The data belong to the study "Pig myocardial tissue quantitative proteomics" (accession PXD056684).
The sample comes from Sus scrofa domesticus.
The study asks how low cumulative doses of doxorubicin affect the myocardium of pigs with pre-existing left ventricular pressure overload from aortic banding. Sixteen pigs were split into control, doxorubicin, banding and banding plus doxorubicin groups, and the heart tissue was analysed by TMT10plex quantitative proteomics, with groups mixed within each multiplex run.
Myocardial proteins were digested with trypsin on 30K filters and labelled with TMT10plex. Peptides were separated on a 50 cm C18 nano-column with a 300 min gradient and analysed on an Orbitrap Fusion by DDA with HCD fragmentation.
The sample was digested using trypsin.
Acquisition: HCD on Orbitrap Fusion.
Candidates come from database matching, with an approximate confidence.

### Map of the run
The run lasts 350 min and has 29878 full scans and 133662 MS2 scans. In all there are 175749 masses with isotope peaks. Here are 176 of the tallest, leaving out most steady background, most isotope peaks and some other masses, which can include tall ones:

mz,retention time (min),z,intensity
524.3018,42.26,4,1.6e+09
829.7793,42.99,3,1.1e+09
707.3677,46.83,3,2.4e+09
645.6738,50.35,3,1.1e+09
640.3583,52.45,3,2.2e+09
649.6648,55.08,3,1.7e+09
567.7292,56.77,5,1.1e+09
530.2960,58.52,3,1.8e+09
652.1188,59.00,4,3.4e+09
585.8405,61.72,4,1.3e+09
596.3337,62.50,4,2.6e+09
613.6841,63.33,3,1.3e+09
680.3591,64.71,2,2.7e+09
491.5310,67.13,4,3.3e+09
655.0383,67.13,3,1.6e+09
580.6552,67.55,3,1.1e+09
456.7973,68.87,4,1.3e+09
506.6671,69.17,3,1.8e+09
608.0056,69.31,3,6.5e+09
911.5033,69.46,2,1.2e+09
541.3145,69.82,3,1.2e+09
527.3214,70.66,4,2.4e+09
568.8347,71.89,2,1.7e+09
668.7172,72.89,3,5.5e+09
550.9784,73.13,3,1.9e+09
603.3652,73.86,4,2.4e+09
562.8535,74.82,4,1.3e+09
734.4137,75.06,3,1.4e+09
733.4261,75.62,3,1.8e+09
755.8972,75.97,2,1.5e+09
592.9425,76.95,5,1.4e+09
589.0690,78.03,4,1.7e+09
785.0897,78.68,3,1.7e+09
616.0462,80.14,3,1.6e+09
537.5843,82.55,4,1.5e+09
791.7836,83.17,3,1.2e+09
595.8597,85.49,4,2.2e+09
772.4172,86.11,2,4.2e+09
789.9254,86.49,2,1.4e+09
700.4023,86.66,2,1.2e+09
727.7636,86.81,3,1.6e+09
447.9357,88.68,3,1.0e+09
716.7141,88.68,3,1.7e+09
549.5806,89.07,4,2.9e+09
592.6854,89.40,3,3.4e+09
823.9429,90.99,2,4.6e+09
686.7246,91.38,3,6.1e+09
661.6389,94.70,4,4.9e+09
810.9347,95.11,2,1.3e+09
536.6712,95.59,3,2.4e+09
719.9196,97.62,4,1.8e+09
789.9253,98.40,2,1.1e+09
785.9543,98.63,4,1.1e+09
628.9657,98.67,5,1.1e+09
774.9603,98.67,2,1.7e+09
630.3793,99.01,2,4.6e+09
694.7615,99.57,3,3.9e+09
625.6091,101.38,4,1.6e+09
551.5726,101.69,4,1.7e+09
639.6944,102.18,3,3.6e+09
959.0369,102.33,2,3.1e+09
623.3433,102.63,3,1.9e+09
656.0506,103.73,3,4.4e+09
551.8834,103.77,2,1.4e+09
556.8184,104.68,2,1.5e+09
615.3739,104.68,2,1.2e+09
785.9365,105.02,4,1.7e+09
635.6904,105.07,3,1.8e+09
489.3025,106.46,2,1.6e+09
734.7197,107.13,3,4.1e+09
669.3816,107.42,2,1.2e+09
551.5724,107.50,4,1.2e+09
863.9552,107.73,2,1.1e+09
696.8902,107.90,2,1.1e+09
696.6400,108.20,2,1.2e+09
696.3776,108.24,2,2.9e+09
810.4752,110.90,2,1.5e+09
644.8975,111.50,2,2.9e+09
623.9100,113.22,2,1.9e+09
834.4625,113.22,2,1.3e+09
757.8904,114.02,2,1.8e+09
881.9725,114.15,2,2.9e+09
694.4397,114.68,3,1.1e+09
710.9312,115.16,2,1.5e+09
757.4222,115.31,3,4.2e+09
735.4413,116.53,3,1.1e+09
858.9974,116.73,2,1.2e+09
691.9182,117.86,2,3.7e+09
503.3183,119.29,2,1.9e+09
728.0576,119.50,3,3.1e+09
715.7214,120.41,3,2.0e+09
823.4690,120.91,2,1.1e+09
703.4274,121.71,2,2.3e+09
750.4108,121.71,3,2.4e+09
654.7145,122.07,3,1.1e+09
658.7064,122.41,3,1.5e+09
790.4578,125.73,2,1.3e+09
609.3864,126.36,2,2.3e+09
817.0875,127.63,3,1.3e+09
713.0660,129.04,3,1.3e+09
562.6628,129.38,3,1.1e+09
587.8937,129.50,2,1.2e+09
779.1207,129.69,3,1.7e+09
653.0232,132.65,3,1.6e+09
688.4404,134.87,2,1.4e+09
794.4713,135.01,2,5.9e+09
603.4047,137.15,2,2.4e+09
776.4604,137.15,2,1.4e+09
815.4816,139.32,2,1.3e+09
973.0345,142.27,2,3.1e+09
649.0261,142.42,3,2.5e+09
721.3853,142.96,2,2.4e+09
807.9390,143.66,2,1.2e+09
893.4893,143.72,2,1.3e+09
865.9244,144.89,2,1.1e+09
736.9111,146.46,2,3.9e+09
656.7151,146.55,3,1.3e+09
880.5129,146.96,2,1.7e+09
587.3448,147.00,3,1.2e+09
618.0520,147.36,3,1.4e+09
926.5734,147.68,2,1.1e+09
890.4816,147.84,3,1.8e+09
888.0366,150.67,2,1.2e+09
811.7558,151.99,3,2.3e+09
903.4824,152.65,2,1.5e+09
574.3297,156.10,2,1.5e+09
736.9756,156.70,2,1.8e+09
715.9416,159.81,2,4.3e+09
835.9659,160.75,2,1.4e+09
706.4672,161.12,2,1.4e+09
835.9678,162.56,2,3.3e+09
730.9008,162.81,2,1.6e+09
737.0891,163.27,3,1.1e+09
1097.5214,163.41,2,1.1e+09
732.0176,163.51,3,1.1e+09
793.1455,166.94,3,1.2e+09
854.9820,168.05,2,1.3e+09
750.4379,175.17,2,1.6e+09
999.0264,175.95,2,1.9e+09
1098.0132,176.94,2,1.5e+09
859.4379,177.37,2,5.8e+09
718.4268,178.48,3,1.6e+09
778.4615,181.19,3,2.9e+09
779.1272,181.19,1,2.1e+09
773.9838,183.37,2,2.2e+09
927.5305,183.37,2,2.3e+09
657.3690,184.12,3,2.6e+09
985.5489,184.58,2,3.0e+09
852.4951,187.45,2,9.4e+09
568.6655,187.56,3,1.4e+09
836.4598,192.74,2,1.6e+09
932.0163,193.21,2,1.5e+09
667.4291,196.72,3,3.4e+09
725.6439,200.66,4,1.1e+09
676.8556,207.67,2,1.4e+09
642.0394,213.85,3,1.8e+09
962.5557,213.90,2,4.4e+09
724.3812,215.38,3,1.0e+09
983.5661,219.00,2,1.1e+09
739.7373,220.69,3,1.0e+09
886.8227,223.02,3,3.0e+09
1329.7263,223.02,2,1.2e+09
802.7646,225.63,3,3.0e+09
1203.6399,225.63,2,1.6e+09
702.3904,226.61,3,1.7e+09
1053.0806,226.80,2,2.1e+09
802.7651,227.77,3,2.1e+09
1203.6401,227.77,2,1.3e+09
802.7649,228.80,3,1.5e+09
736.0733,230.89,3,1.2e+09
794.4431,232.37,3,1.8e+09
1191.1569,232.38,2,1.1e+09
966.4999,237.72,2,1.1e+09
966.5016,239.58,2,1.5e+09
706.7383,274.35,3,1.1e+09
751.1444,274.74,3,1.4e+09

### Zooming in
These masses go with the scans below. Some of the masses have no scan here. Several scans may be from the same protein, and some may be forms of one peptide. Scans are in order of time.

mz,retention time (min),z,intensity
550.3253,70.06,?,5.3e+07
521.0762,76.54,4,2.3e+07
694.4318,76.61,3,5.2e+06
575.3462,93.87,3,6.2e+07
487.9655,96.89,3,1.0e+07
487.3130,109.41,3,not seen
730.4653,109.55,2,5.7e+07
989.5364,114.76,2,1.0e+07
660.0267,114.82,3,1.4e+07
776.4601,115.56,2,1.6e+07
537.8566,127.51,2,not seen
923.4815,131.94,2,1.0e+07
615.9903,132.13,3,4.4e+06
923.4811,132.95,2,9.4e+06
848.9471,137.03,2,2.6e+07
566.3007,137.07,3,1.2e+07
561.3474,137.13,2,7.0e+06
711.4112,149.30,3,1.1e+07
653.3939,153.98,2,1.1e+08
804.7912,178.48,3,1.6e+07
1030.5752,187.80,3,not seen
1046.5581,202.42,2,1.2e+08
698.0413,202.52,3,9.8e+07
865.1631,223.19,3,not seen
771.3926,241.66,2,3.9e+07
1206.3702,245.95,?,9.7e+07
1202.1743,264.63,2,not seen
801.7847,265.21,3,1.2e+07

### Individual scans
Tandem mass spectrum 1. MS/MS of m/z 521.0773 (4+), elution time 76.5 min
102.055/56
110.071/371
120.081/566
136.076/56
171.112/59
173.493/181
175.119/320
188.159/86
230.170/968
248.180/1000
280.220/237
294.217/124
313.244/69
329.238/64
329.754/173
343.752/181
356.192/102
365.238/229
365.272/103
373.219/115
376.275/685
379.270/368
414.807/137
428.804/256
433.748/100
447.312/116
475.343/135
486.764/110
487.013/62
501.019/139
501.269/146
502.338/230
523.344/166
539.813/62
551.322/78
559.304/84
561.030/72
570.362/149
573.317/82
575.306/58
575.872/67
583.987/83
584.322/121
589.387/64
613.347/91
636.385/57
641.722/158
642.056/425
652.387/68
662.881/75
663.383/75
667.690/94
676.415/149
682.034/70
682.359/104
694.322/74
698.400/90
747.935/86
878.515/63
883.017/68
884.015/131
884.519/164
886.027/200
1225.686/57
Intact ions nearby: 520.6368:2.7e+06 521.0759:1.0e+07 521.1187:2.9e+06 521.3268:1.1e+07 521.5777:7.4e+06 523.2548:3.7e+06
Possible peptides:
  [TMT6plex]-K[TMT6plex]VAVFFSNK[TMT6plex]PTR (very high, 99%)
Protein: Collagen alpha-3(VI) chain (A0A8D1GXN3)
Interpreted peaks: 230.170 (intact tag), 120.081 (imm(F)), 379.270 (b3 2+), 175.119 (y1), 428.804 (b4 2+), 502.338 (b5 2+), 343.752 (b2 2+), 676.415 (b8 2+), 570.362 (b9 3+), 294.217 (b1 2+), 373.219 (y3), 356.192 (y3-NH3), 613.347 (y8 2+), 698.400 (y10 2+), 747.935 (y11 2+), 663.383 (y9 2+ M+1), 662.881 (y9 2+), 575.872 (b6 2+), 539.813 (y7 2+), 1225.686 (y8)

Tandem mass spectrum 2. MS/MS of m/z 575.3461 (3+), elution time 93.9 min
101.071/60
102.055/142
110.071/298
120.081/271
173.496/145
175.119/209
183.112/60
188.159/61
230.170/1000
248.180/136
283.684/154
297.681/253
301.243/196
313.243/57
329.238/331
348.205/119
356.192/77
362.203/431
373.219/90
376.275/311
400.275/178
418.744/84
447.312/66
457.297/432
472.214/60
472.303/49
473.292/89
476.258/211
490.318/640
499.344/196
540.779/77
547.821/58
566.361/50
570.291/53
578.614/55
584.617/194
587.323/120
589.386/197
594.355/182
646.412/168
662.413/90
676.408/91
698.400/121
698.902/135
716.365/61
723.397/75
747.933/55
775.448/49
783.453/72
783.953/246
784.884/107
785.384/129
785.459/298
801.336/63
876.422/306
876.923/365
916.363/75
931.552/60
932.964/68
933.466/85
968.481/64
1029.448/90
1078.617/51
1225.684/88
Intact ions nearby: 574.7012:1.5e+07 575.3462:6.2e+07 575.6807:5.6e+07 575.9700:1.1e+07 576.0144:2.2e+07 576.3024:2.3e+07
Relative to scan 1, this peptide measures about 357.26 Da lighter. The peaks in common include scan 1's y1, y3, y8 and y10 2+.
Possible peptides:
  [TMT6plex]-VAVFFSNK[TMT6plex]PTR (very high, 99%)
Protein: Collagen alpha-3(VI) chain (A0A8D1GXN3)
Interpreted peaks: 230.170 (intact tag), 329.238 (b1), 120.081 (imm(F)), 175.119 (y1), 499.344 (b3), 301.243 (a1), 400.275 (b2), 646.412 (b4), 698.902 (y10 2+ M+1), 698.400 (y10 2+), 676.408 (b8 2+), 373.219 (y3), 1225.684 (y8), 356.192 (y3-NH3), 931.552 (y6), 1078.617 (y7)

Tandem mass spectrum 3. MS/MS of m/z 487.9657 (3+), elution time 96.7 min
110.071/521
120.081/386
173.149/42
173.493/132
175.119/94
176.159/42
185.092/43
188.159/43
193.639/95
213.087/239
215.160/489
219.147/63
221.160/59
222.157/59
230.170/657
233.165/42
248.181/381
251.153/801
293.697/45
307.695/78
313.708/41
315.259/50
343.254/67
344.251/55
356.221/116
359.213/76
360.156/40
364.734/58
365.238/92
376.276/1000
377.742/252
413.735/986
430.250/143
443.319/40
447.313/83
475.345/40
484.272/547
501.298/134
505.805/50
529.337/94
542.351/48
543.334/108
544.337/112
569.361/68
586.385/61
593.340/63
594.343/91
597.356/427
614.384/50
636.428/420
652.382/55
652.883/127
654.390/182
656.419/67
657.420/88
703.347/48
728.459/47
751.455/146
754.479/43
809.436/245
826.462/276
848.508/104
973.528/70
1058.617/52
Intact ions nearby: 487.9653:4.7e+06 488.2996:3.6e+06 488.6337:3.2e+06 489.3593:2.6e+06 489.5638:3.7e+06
Possible peptides:
  [TMT6plex]-RDLPDFLK[TMT6plex] (very high, 99%)
Protein: Collagen alpha-3(VI) chain (A0A8D1GXN3)
Interpreted peaks: 376.276 (y1), 413.735 (b5 2+), 251.153 (b2 2+), 230.170 (intact tag), 484.272 (b2-NH3), 597.356 (b3-NH3), 636.428 (y3), 120.081 (imm(F)), 826.462 (b5), 809.436 (b5-NH3), 213.087 (int. PD), 751.455 (y4), 501.298 (b2), 356.221 (b4 2+), 848.508 (y5), 193.639 (b1 2+), 307.695 (b3 2+), 973.528 (b6), 586.385 (a3), 1058.617 (y7-H2O), 614.384 (b3), 185.092 (int. PD-CO), 360.156 (int. PDF)

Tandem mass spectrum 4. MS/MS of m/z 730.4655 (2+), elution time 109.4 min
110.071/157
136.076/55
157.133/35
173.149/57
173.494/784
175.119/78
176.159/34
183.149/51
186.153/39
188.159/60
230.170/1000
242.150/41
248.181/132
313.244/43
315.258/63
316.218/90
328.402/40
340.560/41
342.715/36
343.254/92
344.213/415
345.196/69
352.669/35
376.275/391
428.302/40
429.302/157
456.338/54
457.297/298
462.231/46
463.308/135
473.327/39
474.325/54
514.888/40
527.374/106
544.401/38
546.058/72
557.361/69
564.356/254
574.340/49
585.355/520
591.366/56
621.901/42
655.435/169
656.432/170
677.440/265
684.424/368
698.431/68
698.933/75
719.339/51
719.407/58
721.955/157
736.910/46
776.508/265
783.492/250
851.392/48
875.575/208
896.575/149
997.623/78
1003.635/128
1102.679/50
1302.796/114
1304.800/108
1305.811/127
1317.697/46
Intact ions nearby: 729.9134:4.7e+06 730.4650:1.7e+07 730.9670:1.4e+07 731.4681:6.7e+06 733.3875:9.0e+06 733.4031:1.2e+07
Possible peptides:
  [TMT6plex]-NLQVVLTSK[TMT6plex] (very high, 99%)
Protein: Collagen alpha-3(VI) chain (A0A8D1GXN3)
Interpreted peaks: 230.170 (intact tag), 585.355 (b3), 344.213 (b1), 376.275 (y1), 684.424 (b4), 457.297 (b2), 677.440 (y4), 776.508 (y5), 564.356 (y3), 783.492 (b5), 875.575 (y6), 656.432 (a4), 429.302 (a2), 721.955 (parent-NH3 2+), 896.575 (b6), 463.308 (y2), 1003.635 (y7), 316.218 (a1), 997.623 (b7), 557.361 (a3), 242.150 (int. LQ)

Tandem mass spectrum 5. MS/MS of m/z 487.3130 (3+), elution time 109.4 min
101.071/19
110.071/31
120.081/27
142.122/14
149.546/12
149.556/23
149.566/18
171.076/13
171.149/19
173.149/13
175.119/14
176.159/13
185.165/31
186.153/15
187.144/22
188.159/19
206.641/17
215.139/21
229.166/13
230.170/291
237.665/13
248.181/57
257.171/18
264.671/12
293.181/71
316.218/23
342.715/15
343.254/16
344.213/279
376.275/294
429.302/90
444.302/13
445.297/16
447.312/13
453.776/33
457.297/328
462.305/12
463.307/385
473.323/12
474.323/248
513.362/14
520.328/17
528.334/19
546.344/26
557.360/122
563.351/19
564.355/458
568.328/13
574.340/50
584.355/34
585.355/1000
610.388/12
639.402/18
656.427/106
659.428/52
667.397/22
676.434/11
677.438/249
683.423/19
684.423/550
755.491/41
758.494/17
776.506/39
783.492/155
Same neutral mass as scan 4, in a different charge state and at about the same time. Shared peaks include that scan's b3, b4, b5, y1, y2, y3, y4 and y5.
Possible peptides:
  [TMT6plex]-NLQVVLTSK[TMT6plex] (very high, 99%)
Protein: Collagen alpha-3(VI) chain (A0A8D1GXN3)
Interpreted peaks: 585.355 (b3), 684.423 (b4), 564.355 (y3), 463.307 (y2), 457.297 (b2), 376.275 (y1), 230.170 (intact tag), 344.213 (b1), 677.438 (y4), 783.492 (b5), 557.360 (a3), 656.427 (a4), 429.302 (a2), 659.428 (y4-H2O), 776.506 (y5), 546.344 (y3-H2O), 316.218 (a1), 667.397 (b4-NH3), 187.144 (int. LT-CO), 215.139 (int. LT), 101.071 (imm(Q)), 758.494 (y5-H2O), 445.297 (y2-H2O), 568.328 (b3-NH3)

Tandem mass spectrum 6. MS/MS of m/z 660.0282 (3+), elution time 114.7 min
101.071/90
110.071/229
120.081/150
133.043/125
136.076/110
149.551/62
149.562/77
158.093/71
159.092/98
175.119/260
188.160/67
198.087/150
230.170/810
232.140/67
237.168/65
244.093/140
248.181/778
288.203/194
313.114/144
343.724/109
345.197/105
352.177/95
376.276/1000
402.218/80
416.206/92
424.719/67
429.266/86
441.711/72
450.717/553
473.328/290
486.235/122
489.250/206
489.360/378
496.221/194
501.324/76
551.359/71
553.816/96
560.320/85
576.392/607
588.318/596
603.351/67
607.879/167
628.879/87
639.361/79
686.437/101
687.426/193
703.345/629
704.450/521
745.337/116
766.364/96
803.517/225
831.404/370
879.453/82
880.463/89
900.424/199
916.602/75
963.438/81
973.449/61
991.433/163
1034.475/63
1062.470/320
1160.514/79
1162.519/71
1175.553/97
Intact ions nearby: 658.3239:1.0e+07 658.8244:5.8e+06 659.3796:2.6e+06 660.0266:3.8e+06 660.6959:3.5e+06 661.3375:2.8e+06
Possible peptides:
  [TMT6plex]-GDSVDQC[Carbamidomethyl]ALVQSIK[TMT6plex] (very high, 99%)
Protein: Collagen alpha-3(VI) chain (A0A8D1GXN3)
Interpreted peaks: 376.276 (y1), 230.170 (intact tag), 703.345 (b5), 576.392 (y3), 588.318 (b4), 704.450 (y4), 489.360 (y2), 831.404 (b6), 1062.470 (b8), 803.517 (y5), 489.250 (b3), 687.426 (y4-NH3), 991.433 (b7), 244.093 (int. DQ), 133.043 (imm(C(cam))), 343.724 (y4-H2O 2+), 686.437 (y4-H2O), 1175.553 (b9), 101.071 (imm(Q)), 560.320 (a4), 963.438 (a7), 402.218 (b2), 916.602 (y6), 1034.475 (a8)

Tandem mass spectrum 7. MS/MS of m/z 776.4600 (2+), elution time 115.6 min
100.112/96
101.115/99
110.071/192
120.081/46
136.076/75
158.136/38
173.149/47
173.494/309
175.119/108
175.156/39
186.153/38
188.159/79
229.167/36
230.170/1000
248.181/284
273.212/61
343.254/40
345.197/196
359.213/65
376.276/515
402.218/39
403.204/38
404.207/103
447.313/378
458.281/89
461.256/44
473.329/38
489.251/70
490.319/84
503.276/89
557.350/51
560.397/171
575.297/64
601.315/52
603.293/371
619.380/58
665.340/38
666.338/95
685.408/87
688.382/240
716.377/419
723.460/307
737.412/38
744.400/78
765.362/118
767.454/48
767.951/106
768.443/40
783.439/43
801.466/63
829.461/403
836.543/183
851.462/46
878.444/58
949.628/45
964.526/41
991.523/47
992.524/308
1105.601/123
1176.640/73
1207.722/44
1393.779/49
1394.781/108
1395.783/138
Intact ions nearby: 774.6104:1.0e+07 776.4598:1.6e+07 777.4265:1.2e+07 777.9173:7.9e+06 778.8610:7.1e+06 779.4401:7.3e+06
Possible peptides:
  [TMT6plex]-DGSNIIYIAK[TMT6plex] (very high, 99%)
Protein: J domain-containing protein (A0A4X1UPE2)
Interpreted peaks: 230.170 (intact tag), 376.276 (y1), 716.377 (b5), 829.461 (b6), 447.313 (y2), 603.293 (b4), 992.524 (b7), 723.460 (y4), 688.382 (a5), 345.197 (b1), 836.543 (y5), 560.397 (y3), 1105.601 (b8), 767.951 (parent-NH3 2+), 136.076 (imm(Y)), 1176.640 (b9), 489.251 (b3), 575.297 (a4), 801.466 (a6), 767.454 (parent-H2O 2+), 949.628 (y6), 461.256 (a3), 1207.722 (y9), 964.526 (a7), 402.218 (b2)

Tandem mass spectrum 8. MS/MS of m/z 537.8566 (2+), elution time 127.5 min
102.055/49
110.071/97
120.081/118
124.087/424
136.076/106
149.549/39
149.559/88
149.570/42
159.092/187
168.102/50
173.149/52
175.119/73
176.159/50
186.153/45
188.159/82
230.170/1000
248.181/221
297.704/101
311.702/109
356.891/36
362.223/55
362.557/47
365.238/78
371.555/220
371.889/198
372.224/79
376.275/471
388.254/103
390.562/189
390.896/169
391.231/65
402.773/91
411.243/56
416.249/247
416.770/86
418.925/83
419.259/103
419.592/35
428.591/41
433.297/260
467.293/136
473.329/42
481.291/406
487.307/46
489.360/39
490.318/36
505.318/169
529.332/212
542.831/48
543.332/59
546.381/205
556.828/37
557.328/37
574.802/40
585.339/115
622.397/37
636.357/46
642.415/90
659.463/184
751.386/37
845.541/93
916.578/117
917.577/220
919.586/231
Possible peptides:
  [Acetyl]-FLILIGK[TMT6plex] (high, 90%)
Protein: Tetraspanin 13 (A0A8D1S7Z8)
Interpreted peaks: 230.170 (intact tag), 376.275 (y1), 433.297 (y2), 416.249 (b3), 529.332 (b4), 546.381 (y3), 659.463 (y4), 120.081 (imm(F)), 388.254 (a3), 642.415 (b5)

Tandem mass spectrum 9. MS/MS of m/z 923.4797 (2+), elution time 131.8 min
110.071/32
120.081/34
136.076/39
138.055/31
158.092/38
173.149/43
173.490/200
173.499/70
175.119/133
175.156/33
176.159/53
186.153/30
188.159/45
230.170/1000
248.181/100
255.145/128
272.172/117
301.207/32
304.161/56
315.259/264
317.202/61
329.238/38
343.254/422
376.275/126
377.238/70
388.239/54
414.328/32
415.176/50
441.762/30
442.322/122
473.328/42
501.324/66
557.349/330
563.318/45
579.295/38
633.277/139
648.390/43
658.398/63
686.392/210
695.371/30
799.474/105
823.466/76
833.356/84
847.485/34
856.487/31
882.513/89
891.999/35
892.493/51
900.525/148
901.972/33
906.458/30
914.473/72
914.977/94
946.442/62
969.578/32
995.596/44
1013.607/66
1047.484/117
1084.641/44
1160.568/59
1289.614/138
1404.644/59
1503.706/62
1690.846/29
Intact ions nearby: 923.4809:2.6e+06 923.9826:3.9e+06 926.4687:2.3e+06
Possible peptides:
  [TMT6plex]-IVDELTIAESNC[Carbamidomethyl]PR (very high, 99%)
Protein: Collagen alpha-3(VI) chain (A0A8D1GXN3)
Interpreted peaks: 230.170 (intact tag), 343.254 (b1), 557.349 (b3), 315.259 (a1), 686.392 (b4), 900.525 (b6), 633.277 (y5), 1289.614 (y11), 175.119 (y1), 255.145 (y2-NH3), 442.322 (b2), 272.172 (y2), 1047.484 (y9), 799.474 (b5), 914.977 (parent-H2O 2+ M+1), 882.513 (b6-H2O), 833.356 (y7), 914.473 (parent-H2O 2+), 1013.607 (b7), 658.398 (a4), 946.442 (y8), 1503.706 (y13), 1404.644 (y12), 1160.568 (y10), 415.176 (y3-NH3), 1084.641 (b8), 995.596 (b7-H2O), 158.092 (y1-NH3), 414.328 (a2)

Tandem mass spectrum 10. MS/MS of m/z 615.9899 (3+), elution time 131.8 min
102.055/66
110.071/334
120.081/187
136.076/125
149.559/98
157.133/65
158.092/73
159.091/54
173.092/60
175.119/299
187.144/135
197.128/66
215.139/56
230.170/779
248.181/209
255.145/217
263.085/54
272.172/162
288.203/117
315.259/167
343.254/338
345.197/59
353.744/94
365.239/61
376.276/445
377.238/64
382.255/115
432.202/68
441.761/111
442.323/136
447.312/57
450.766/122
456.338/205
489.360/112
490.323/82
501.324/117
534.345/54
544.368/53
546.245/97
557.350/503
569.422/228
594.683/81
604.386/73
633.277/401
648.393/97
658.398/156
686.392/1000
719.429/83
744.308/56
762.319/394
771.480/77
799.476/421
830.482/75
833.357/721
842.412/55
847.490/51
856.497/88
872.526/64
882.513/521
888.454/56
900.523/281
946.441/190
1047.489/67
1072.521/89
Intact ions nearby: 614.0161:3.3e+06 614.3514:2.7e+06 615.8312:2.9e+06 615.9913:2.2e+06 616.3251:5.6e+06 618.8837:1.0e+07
Same neutral mass as scan 9, in a different charge state and at about the same time. Recurring here: that scan's b5, b6, y1, y2, y5, y7, y8 and y9.
Possible peptides:
  [TMT6plex]-IVDELTIAESNC[Carbamidomethyl]PR (very high, 99%)
Protein: Collagen alpha-3(VI) chain (A0A8D1GXN3)
Interpreted peaks: 686.392 (b4), 230.170 (intact tag), 833.357 (y7), 882.513 (b6-H2O), 557.350 (b3), 799.476 (b5), 633.277 (y5), 762.319 (y6), 343.254 (b1), 175.119 (y1), 900.523 (b6), 255.145 (y2-NH3), 946.441 (y8), 315.259 (a1), 272.172 (y2), 658.398 (a4), 442.323 (b2), 187.144 (int. LT-CO), 546.245 (y4), 771.480 (a5), 158.092 (y1-NH3), 432.202 (y3), 1047.489 (y9), 197.128 (int. LT-H2O), 102.055 (imm(E)), 872.526 (a6), 215.139 (int. LT), 744.308 (y6-H2O)
Probable second peptide in the scan: [TMT6plex]-SALFAQLNQGEAITR/3 at m/z 616.68, with 501.324 (b3), 648.393 (b4), 719.429 (b5), 847.490 (b6), 888.454 (y8)

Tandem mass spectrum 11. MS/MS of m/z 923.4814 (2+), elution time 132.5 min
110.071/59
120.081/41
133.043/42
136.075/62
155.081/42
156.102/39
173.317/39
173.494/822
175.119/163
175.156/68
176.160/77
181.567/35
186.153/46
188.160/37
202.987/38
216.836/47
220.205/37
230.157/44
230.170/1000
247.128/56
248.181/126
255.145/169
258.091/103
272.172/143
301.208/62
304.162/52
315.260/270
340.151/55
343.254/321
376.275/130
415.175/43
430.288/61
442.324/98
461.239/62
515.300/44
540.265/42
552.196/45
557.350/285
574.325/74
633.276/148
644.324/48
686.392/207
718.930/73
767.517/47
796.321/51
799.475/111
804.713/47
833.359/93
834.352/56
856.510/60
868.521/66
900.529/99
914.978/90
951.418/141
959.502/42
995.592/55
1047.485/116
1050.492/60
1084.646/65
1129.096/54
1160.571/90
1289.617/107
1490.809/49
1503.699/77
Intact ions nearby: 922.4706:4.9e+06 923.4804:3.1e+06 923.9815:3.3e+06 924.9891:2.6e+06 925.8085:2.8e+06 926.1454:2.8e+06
Same neutral mass as scan 10, at another charge. The peaks in common include that scan's b4, b5, b6, y1, y2, y5, y7 and y9.
Possible peptides:
  [TMT6plex]-IVDELTIAESNC[Carbamidomethyl]PR (very high, 99%)
Protein: Collagen alpha-3(VI) chain (A0A8D1GXN3)
Interpreted peaks: 230.170 (intact tag), 343.254 (b1), 557.350 (b3), 315.260 (a1), 686.392 (b4), 255.145 (y2-NH3), 175.119 (y1), 633.276 (y5), 272.172 (y2), 1047.485 (y9), 799.475 (b5), 1289.617 (y11), 900.529 (b6), 442.324 (b2), 833.359 (y7), 914.978 (parent-NH3 2+), 1160.571 (y10), 1503.699 (y13), 1084.646 (b8), 995.592 (b7-H2O), 415.175 (y3-NH3), 133.043 (imm(C(cam)))

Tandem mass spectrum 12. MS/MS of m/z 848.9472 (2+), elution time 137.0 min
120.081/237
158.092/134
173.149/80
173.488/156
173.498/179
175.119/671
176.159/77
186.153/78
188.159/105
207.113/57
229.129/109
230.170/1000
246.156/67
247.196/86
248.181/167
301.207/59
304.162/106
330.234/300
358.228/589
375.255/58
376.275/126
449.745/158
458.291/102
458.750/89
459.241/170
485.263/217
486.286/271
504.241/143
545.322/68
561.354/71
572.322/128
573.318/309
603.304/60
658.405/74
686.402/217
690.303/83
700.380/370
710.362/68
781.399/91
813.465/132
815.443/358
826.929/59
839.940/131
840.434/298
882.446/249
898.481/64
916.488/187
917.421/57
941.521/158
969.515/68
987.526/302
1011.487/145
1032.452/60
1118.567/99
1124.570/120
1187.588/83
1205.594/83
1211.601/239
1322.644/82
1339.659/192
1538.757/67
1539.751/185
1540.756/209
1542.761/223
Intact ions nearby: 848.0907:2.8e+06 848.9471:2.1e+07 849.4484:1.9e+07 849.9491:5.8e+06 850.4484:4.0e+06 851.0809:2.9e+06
Possible peptides:
  [TMT6plex]-QQSLETAMSFVAR (very high, 99%)
Protein: Collagen alpha-3(VI) chain (A0A8D1GXN3)
Interpreted peaks: 230.170 (intact tag), 175.119 (y1), 358.228 (b1), 815.443 (b5), 573.318 (b3), 987.526 (b7), 330.234 (a1), 840.434 (parent-NH3 2+), 486.286 (b2), 882.446 (y8), 1211.601 (y11), 120.081 (imm(F)), 686.402 (b4), 1339.659 (y12), 916.488 (b6), 1011.487 (y9), 158.092 (y1-NH3), 839.940 (parent-H2O 2+), 1124.570 (y10), 229.129 (y2-NH3), 458.291 (a2), 1118.567 (b8), 781.399 (y7), 1187.588 (b9-H2O), 1205.594 (b9), 1322.644 (y12-NH3), 658.405 (a4), 545.322 (a3), 710.362 (y6), 969.515 (b7-H2O), 246.156 (y2), 898.481 (b6-H2O)

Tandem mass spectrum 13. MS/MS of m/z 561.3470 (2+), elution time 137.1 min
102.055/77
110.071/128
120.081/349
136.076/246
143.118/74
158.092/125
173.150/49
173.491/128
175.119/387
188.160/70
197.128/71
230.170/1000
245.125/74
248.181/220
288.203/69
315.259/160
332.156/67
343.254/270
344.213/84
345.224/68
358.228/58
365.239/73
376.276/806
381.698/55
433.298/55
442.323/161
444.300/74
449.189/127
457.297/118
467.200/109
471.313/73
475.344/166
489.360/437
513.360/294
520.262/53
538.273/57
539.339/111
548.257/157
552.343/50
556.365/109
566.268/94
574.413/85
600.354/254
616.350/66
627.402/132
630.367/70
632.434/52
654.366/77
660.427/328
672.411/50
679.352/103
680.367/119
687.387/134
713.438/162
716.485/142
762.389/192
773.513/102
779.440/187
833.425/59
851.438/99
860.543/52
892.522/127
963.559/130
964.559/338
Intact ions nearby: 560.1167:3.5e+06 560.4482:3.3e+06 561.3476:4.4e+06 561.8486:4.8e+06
Possible peptides:
  [TMT6plex]-LVAFLSSR (very high, 99%)
Protein: Collagen alpha-3(VI) chain (A0A8D1GXN3)
Interpreted peaks: 230.170 (intact tag), 175.119 (y1), 120.081 (imm(F)), 660.427 (b4), 513.360 (b3), 343.254 (b1), 779.440 (y7), 442.323 (b2), 315.259 (a1), 158.092 (y1-NH3), 680.367 (y6), 773.513 (b5), 245.125 (y2-NH3), 332.156 (y3-NH3), 632.434 (a4), 860.543 (b6), 552.343 (parent-H2O 2+)

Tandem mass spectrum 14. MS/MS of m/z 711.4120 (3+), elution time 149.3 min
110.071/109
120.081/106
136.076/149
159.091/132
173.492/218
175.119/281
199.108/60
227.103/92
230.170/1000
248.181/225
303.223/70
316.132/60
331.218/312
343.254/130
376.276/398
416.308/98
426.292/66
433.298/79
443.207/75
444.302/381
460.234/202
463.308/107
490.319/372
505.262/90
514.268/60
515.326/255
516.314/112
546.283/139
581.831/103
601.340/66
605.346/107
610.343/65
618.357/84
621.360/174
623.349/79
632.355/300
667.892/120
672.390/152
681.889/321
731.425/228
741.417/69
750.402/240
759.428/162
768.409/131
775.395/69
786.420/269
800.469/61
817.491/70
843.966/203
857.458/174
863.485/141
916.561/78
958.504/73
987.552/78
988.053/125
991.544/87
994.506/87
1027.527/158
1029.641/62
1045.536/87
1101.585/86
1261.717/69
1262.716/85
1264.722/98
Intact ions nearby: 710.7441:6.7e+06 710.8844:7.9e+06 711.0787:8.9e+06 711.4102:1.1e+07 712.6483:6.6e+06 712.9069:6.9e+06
Possible peptides:
  [TMT6plex]-TIPMSINDIVK[TMT6plex]PGMR selected as M+2 (very high, 99%)
Protein: J domain-containing protein (A0A4X1UPE2)
Interpreted peaks: 230.170 (intact tag), 444.302 (b2), 331.218 (b1), 175.119 (y1), 515.326 (y7 2+), 843.966 (y13 2+), 460.234 (y4), 759.428 (b5), 672.390 (b4), 416.308 (a2), 1101.585 (b8), 916.561 (y6), 443.207 (y4-NH3), 303.223 (a1), 817.491 (y5), 741.417 (b5-H2O), 426.292 (b2-H2O), 1029.641 (y7), 800.469 (y5-NH3), 316.132 (int. PMS)

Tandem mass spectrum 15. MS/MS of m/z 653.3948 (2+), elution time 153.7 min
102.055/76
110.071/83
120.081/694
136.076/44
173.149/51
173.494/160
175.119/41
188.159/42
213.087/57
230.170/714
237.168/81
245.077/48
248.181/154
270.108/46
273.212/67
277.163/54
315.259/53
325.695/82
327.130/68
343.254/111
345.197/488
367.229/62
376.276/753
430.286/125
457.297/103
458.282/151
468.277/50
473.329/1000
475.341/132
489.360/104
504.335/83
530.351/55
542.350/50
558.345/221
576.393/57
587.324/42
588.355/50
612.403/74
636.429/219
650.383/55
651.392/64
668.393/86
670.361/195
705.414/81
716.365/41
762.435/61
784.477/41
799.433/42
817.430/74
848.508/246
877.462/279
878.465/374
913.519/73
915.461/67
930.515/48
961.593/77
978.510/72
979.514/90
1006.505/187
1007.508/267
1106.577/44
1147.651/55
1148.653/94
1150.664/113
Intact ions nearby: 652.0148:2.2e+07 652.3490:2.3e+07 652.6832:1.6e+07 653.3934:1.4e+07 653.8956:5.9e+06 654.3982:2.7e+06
Relative to scan 3, the neutral mass is about 156.10 Da lighter. Shared peaks include scan 3's y1, y3 and y5. Moved by the same mass: that scan's b2 to 345.197 (b1 here), b3 to 458.282 (b2 here), b5 to 670.361 (b4 here), b6 to 817.430 (b5 here).
Possible peptides:
  [TMT6plex]-DLPDFLK[TMT6plex] (very high, 98%)
Protein: Collagen alpha-3(VI) chain (A0A8D1GXN3)
Interpreted peaks: 376.276 (y1), 230.170 (intact tag), 120.081 (imm(F)), 345.197 (b1), 848.508 (y5), 636.429 (y3), 670.361 (b4), 458.282 (b2), 430.286 (a2), 489.360 (y2), 961.593 (y6), 817.430 (b5), 367.229 (y4-H2O 2+), 930.515 (b6)
Probable second peptide in the scan: [TMT6plex]-LNTFGDEVFNDPK[TMT6plex]/3 at m/z 652.02, with 457.297 (b2), 473.329 (y2), 558.345 (b3), 588.355 (y3), 705.414 (b4), 762.435 (b5), 877.462 (b6), 1006.505 (b7)

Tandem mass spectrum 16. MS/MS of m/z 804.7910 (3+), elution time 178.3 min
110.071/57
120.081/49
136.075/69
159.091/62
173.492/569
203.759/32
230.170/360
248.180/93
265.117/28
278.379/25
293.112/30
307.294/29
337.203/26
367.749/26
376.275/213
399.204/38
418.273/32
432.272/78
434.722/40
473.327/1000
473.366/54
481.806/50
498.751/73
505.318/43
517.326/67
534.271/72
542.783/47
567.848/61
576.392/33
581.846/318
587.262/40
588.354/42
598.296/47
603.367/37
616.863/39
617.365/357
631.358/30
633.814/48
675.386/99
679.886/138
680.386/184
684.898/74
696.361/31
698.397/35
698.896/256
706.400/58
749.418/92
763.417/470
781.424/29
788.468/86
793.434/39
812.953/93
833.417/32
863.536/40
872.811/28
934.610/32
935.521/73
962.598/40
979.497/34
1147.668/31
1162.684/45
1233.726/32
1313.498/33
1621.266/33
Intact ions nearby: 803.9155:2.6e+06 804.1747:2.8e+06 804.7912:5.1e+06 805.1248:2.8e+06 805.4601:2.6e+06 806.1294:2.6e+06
Possible peptides:
  [TMT6plex]-FK[TMT6plex]EVAEAYEVLSDPK[TMT6plex] (very high, 99%)
Protein: J domain-containing protein (A0A4X1UPE2)
Interpreted peaks: 473.327 (y2), 763.417 (b9 2+), 230.170 (intact tag), 617.365 (b7 2+), 581.846 (b6 2+), 698.896 (b8 2+), 376.275 (y1), 675.386 (y4), 812.953 (b10 2+), 788.468 (y5), 432.272 (b3 2+), 136.075 (imm(Y)), 517.326 (b5 2+), 481.806 (b4 2+), 120.081 (imm(F)), 1162.684 (b6), 588.354 (y3), 962.598 (b4), 863.536 (b3), 1233.726 (b7), 934.610 (a4), 293.112 (int. YE), 265.117 (int. YE-CO), 367.749 (b2 2+)

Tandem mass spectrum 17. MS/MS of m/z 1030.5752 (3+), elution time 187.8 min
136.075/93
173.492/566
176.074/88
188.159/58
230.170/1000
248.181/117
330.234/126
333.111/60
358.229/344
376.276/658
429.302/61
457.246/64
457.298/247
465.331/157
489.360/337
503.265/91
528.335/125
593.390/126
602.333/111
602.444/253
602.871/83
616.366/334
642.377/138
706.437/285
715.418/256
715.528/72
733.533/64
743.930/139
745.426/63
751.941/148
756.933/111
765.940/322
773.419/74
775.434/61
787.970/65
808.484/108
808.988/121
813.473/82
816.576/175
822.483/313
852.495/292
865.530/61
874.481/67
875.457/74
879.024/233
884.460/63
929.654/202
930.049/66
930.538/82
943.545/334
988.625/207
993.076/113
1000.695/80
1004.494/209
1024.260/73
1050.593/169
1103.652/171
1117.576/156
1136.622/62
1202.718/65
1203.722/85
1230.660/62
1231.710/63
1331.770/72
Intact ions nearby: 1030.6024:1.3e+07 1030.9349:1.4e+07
Possible peptides:
  [TMT6plex]-DGTVLC[Carbamidomethyl]ELIN[Deamidated]GLYPEGQAPVK[TMT6plex]K[TMT6plex] (high, 90%)
Protein: Transgelin (TAGLN2, A0A4X1VW58)
Interpreted peaks: 230.170 (intact tag), 376.276 (y1), 706.437 (y9 2+), 715.418 (b5), 1004.494 (b7), 929.654 (y4), 465.331 (y4 2+), 1117.576 (b8), 593.390 (y7 2+), 602.333 (b4), 136.075 (imm(Y)), 503.265 (b3), 930.538 (y13 2+), 1000.695 (y5), 875.457 (b6), 715.528 (y2-H2O), 787.970 (y10 2+), 733.533 (y2), 1230.660 (b9)

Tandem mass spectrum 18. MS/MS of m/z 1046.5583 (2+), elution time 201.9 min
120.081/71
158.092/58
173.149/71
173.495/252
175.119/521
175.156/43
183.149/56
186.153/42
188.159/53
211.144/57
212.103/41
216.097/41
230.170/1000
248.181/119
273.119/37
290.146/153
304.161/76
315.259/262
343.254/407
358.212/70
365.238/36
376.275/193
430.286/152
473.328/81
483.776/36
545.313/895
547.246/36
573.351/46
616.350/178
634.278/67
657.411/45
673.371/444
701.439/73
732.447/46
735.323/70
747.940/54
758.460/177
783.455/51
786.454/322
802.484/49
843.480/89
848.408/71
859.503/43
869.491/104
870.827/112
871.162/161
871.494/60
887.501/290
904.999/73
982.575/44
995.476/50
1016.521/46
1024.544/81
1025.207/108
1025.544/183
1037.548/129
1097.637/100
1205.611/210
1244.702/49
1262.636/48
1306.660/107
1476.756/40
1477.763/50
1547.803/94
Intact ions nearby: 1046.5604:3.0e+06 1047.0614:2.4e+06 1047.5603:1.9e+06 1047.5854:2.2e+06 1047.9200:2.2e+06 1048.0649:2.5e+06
Possible peptides:
  [TMT6plex]-LSDAGITPLFLTSQEDR (very high, 99%)
Protein: Collagen alpha-3(VI) chain (A0A8D1GXN3)
Interpreted peaks: 230.170 (intact tag), 545.313 (b3), 175.119 (y1), 673.371 (b5), 343.254 (b1), 786.454 (b6), 887.501 (b7), 315.259 (a1), 1205.611 (y10), 616.350 (b4), 758.460 (a6), 290.146 (y2), 430.286 (b2), 1037.548 (parent-H2O 2+), 1306.660 (y11), 869.491 (b7-H2O), 1097.637 (b9), 1547.803 (y14), 120.081 (imm(F)), 848.408 (y7), 358.212 (int. PLF), 735.323 (y6), 634.278 (y5), 158.092 (y1-NH3), 211.144 (int. PL), 183.149 (int. PL-CO), 1477.763 (y13 M+1), 995.476 (y8), 1244.702 (b10), 859.503 (a7), 216.097 (int. SQ), 1476.756 (y13), 273.119 (y2-NH3), 547.246 (y4)

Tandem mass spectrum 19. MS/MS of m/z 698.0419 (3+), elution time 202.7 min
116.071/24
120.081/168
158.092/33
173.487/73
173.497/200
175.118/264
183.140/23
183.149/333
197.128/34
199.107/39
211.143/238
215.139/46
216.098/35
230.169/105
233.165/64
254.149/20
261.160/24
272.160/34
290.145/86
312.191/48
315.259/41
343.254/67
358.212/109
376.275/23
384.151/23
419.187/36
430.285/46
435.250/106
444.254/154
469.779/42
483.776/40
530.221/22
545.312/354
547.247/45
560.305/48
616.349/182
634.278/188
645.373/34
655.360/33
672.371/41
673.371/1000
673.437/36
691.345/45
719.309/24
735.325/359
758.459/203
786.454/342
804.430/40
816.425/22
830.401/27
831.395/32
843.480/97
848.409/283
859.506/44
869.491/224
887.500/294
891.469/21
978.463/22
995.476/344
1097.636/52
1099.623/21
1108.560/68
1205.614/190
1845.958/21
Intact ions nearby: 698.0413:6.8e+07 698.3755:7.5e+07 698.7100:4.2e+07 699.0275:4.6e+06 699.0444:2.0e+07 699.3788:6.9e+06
Same neutral mass as scan 18, at another charge. Recurring here: scan 18's y1, y2, y4, y5, y6, y7, y8 and y10.
Possible peptides:
  [TMT6plex]-LSDAGITPLFLTSQEDR (very high, 99%)
Protein: Collagen alpha-3(VI) chain (A0A8D1GXN3)
Interpreted peaks: 673.371 (b5), 735.325 (y6), 545.312 (b3), 995.476 (y8), 786.454 (b6), 183.149 (int. PL-CO), 887.500 (b7), 848.409 (y7), 175.118 (y1), 211.143 (int. PL), 869.491 (b7-H2O), 758.459 (a6), 1205.614 (y10), 634.278 (y5), 616.349 (b4), 120.081 (imm(F)), 358.212 (int. PLF), 230.169 (intact tag), 290.145 (y2), 1108.560 (y9), 343.254 (b1), 233.165 (int. LF-CO), 1097.636 (b9), 312.191 (int. ITP), 430.285 (b2), 215.139 (int. IT), 547.247 (y4), 859.506 (a7), 315.259 (a1), 199.107 (int. TP), 419.187 (y3), 216.098 (int. SQ), 272.160 (int. GIT), 645.373 (a5), 197.128 (int. IT-H2O), 158.092 (y1-NH3), 655.360 (b5-H2O), 830.401 (y7-H2O), 261.160 (int. LF), 530.221 (y4-NH3), 254.149 (int. GIT-H2O)

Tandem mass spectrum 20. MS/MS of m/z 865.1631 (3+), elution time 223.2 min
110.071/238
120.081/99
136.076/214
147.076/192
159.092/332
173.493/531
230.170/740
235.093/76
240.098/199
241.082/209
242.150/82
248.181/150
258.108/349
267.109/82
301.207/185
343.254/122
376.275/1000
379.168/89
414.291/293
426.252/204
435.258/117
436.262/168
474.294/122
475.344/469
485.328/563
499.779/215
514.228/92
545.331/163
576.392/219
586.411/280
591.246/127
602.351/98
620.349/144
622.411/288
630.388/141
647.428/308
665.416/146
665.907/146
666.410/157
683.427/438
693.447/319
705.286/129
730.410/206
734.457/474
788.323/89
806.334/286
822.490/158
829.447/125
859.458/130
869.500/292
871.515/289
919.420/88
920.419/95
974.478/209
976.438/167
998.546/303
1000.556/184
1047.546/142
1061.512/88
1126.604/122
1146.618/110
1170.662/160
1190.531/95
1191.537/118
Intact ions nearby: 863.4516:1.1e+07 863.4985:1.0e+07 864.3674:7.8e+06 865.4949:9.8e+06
Possible peptides:
  [TMT6plex]-ALAPTWEQLALGLEHSATVK[TMT6plex] (very high, 99%)
Protein: Thioredoxin domain-containing protein 5 (A0A8D1RMH6)
Interpreted peaks: 376.275 (y1), 230.170 (intact tag), 485.328 (b3), 734.457 (y5), 475.344 (y2), 683.427 (b5), 258.108 (int. EQ), 159.092 (imm(W)), 647.428 (y4), 998.546 (b7), 414.291 (b2), 869.500 (b6), 871.515 (y6), 110.071 (imm(H)), 576.392 (y3), 240.098 (int. EQ-H2O), 301.207 (b1), 1000.556 (y7), 436.262 (y6 2+), 1170.662 (y9), 665.416 (b5-H2O), 1126.604 (b8), 514.228 (int. PTWE), 242.150 (int. QL), 267.109 (int. EH)

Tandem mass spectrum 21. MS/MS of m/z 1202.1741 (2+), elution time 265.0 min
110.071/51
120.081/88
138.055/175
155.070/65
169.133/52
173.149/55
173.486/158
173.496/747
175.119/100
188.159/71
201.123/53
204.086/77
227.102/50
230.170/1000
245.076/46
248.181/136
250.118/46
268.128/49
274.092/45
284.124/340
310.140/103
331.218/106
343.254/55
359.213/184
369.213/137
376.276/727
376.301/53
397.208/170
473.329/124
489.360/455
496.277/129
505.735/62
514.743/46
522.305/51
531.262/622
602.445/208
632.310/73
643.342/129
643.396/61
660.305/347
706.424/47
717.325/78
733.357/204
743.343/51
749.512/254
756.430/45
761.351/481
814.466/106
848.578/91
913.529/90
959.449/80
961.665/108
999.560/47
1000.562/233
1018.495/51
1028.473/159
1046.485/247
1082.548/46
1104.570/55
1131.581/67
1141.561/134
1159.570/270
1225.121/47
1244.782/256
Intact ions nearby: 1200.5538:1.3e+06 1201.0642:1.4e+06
Possible peptides:
  [TMT6plex]-EGDETPTSIPADIVFIIK[TMT6plex] (very high, 99%)
Protein: J domain-containing protein (A0A4X1UPE2)
Interpreted peaks: 230.170 (intact tag), 376.276 (y1), 531.262 (b3), 761.351 (b5), 489.360 (y2), 660.305 (b4), 284.124 (int. PAD), 1159.570 (b9), 1244.782 (y9), 749.512 (y4), 1046.485 (b8), 602.445 (y3), 733.357 (a5), 359.213 (b1), 397.208 (int. IPAD), 1028.473 (b8-H2O), 369.213 (int. SIPA), 1141.561 (b9-H2O), 496.277 (int. PTSIP), 643.342 (int. PADIVF), 961.665 (y6), 331.218 (a1), 848.578 (y5), 120.081 (imm(F)), 959.449 (b7), 632.310 (a4), 201.123 (int. SI), 1018.495 (a8), 743.343 (b5-H2O), 245.076 (int. DE)

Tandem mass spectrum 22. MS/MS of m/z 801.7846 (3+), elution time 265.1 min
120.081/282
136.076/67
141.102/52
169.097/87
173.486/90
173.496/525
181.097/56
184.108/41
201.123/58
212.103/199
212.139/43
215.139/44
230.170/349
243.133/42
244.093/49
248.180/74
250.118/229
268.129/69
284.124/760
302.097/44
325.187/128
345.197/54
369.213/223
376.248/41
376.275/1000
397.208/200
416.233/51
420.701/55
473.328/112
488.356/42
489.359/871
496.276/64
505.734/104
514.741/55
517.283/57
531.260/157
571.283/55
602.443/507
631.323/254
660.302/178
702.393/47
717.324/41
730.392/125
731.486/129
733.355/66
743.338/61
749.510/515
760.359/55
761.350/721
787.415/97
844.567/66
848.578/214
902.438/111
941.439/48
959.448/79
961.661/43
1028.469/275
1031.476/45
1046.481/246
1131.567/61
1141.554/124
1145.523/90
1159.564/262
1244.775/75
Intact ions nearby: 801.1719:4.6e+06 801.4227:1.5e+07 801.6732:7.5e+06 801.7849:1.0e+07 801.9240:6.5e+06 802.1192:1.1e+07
The same neutral mass as scan 21, in a different charge state and at about the same time. Recurring here: scan 21's b9, y1, y2, y3, y4, y5, y6 and y9.
Possible peptides:
  [TMT6plex]-EGDETPTSIPADIVFIIK[TMT6plex] (very high, 99%)
Protein: J domain-containing protein (A0A4X1UPE2)
Interpreted peaks: 376.275 (y1), 489.359 (y2), 284.124 (int. PAD), 761.350 (b5), 749.510 (y4), 602.443 (y3), 230.170 (intact tag), 120.081 (imm(F)), 1028.469 (b8-H2O), 1159.564 (b9), 1046.481 (b8), 369.213 (int. SIPA), 848.578 (y5), 397.208 (int. IPAD), 660.302 (b4), 531.260 (b3), 1141.554 (b9-H2O), 169.097 (int. PA), 959.448 (b7), 1244.775 (y9), 733.355 (a5), 496.276 (int. PTSIP), 1131.567 (a9), 743.338 (b5-H2O), 201.123 (int. SI), 141.102 (int. PA-CO), 416.233 (b2), 941.439 (b7-H2O), 302.097 (int. GDE), 961.661 (y6)
Probable second peptide in the scan: [TMT6plex]-DATNVGDEGGFAPNILENNEALELLK[TMT6plex]/4 at m/z 801.17, with 517.283 (b3), 631.323 (b4), 730.392 (b5), 731.486 (y4), 787.415 (b6), 844.567 (y5), 902.438 (b7), 1031.476 (b8), 1145.523 (b10)

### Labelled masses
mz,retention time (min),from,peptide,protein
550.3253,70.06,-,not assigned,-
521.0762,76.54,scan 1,[TMT6plex]-K[TMT6plex]VAVFFSNK[TMT6plex]PTR,Collagen alpha-3(VI) chain (A0A8D1GXN3)
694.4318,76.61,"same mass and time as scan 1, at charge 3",[TMT6plex]-K[TMT6plex]VAVFFSNK[TMT6plex]PTR,Collagen alpha-3(VI) chain (A0A8D1GXN3)
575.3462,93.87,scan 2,[TMT6plex]-VAVFFSNK[TMT6plex]PTR,Collagen alpha-3(VI) chain (A0A8D1GXN3)
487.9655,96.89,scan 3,[TMT6plex]-RDLPDFLK[TMT6plex],Collagen alpha-3(VI) chain (A0A8D1GXN3)
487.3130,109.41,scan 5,[TMT6plex]-NLQVVLTSK[TMT6plex],Collagen alpha-3(VI) chain (A0A8D1GXN3)
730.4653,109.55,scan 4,[TMT6plex]-NLQVVLTSK[TMT6plex],Collagen alpha-3(VI) chain (A0A8D1GXN3)
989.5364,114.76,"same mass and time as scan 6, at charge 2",[TMT6plex]-GDSVDQC[Carbamidomethyl]ALVQSIK[TMT6plex],Collagen alpha-3(VI) chain (A0A8D1GXN3)
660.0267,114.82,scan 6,[TMT6plex]-GDSVDQC[Carbamidomethyl]ALVQSIK[TMT6plex],Collagen alpha-3(VI) chain (A0A8D1GXN3)
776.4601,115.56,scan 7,[TMT6plex]-DGSNIIYIAK[TMT6plex],J domain-containing protein (A0A4X1UPE2)
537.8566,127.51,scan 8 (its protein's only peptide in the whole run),[Acetyl]-FLILIGK[TMT6plex],Tetraspanin 13 (A0A8D1S7Z8) (rests on one peptide)
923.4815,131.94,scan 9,[TMT6plex]-IVDELTIAESNC[Carbamidomethyl]PR,Collagen alpha-3(VI) chain (A0A8D1GXN3)
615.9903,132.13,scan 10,[TMT6plex]-IVDELTIAESNC[Carbamidomethyl]PR,Collagen alpha-3(VI) chain (A0A8D1GXN3)
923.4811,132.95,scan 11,[TMT6plex]-IVDELTIAESNC[Carbamidomethyl]PR,Collagen alpha-3(VI) chain (A0A8D1GXN3)
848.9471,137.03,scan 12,[TMT6plex]-QQSLETAMSFVAR,Collagen alpha-3(VI) chain (A0A8D1GXN3)
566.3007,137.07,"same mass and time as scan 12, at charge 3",[TMT6plex]-QQSLETAMSFVAR,Collagen alpha-3(VI) chain (A0A8D1GXN3)
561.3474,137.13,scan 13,[TMT6plex]-LVAFLSSR,Collagen alpha-3(VI) chain (A0A8D1GXN3)
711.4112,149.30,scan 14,[TMT6plex]-TIPMSINDIVK[TMT6plex]PGMR selected as M+2,J domain-containing protein (A0A4X1UPE2)
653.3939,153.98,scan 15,[TMT6plex]-DLPDFLK[TMT6plex],Collagen alpha-3(VI) chain (A0A8D1GXN3)
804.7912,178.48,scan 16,[TMT6plex]-FK[TMT6plex]EVAEAYEVLSDPK[TMT6plex],J domain-containing protein (A0A4X1UPE2)
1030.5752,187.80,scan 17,[TMT6plex]-DGTVLC[Carbamidomethyl]ELIN[Deamidated]GLYPEGQAPVK[TMT6plex]K[TMT6plex],TAGLN2
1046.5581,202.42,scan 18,[TMT6plex]-LSDAGITPLFLTSQEDR,Collagen alpha-3(VI) chain (A0A8D1GXN3)
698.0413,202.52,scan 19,[TMT6plex]-LSDAGITPLFLTSQEDR,Collagen alpha-3(VI) chain (A0A8D1GXN3)
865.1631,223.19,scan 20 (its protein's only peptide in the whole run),[TMT6plex]-ALAPTWEQLALGLEHSATVK[TMT6plex],Thioredoxin domain-containing protein 5 (A0A8D1RMH6) (rests on one peptide)
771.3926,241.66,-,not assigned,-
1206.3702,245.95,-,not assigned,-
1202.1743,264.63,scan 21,[TMT6plex]-EGDETPTSIPADIVFIIK[TMT6plex],J domain-containing protein (A0A4X1UPE2)
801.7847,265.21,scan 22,[TMT6plex]-EGDETPTSIPADIVFIIK[TMT6plex],J domain-containing protein (A0A4X1UPE2)

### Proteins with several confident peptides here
- Scans 1, 2, 3, 4, 5, 6, 9, 10, 11, 12, 13, 15, 18 and 19: 10 peptides of Collagen alpha-3(VI) chain (A0A8D1GXN3). These scans cover residues 1873-1886, 1930-1943, 1977-1998, 2012-2023, 2035-2051, 2074-2081 and 2200-2207 of its 2697 residues.
- Scans 7, 14, 16, 21 and 22: 4 peptides of J domain-containing protein (A0A4X1UPE2). These scans cover residues 45-59, 219-236, 246-255 and 276-290 of its 337 residues.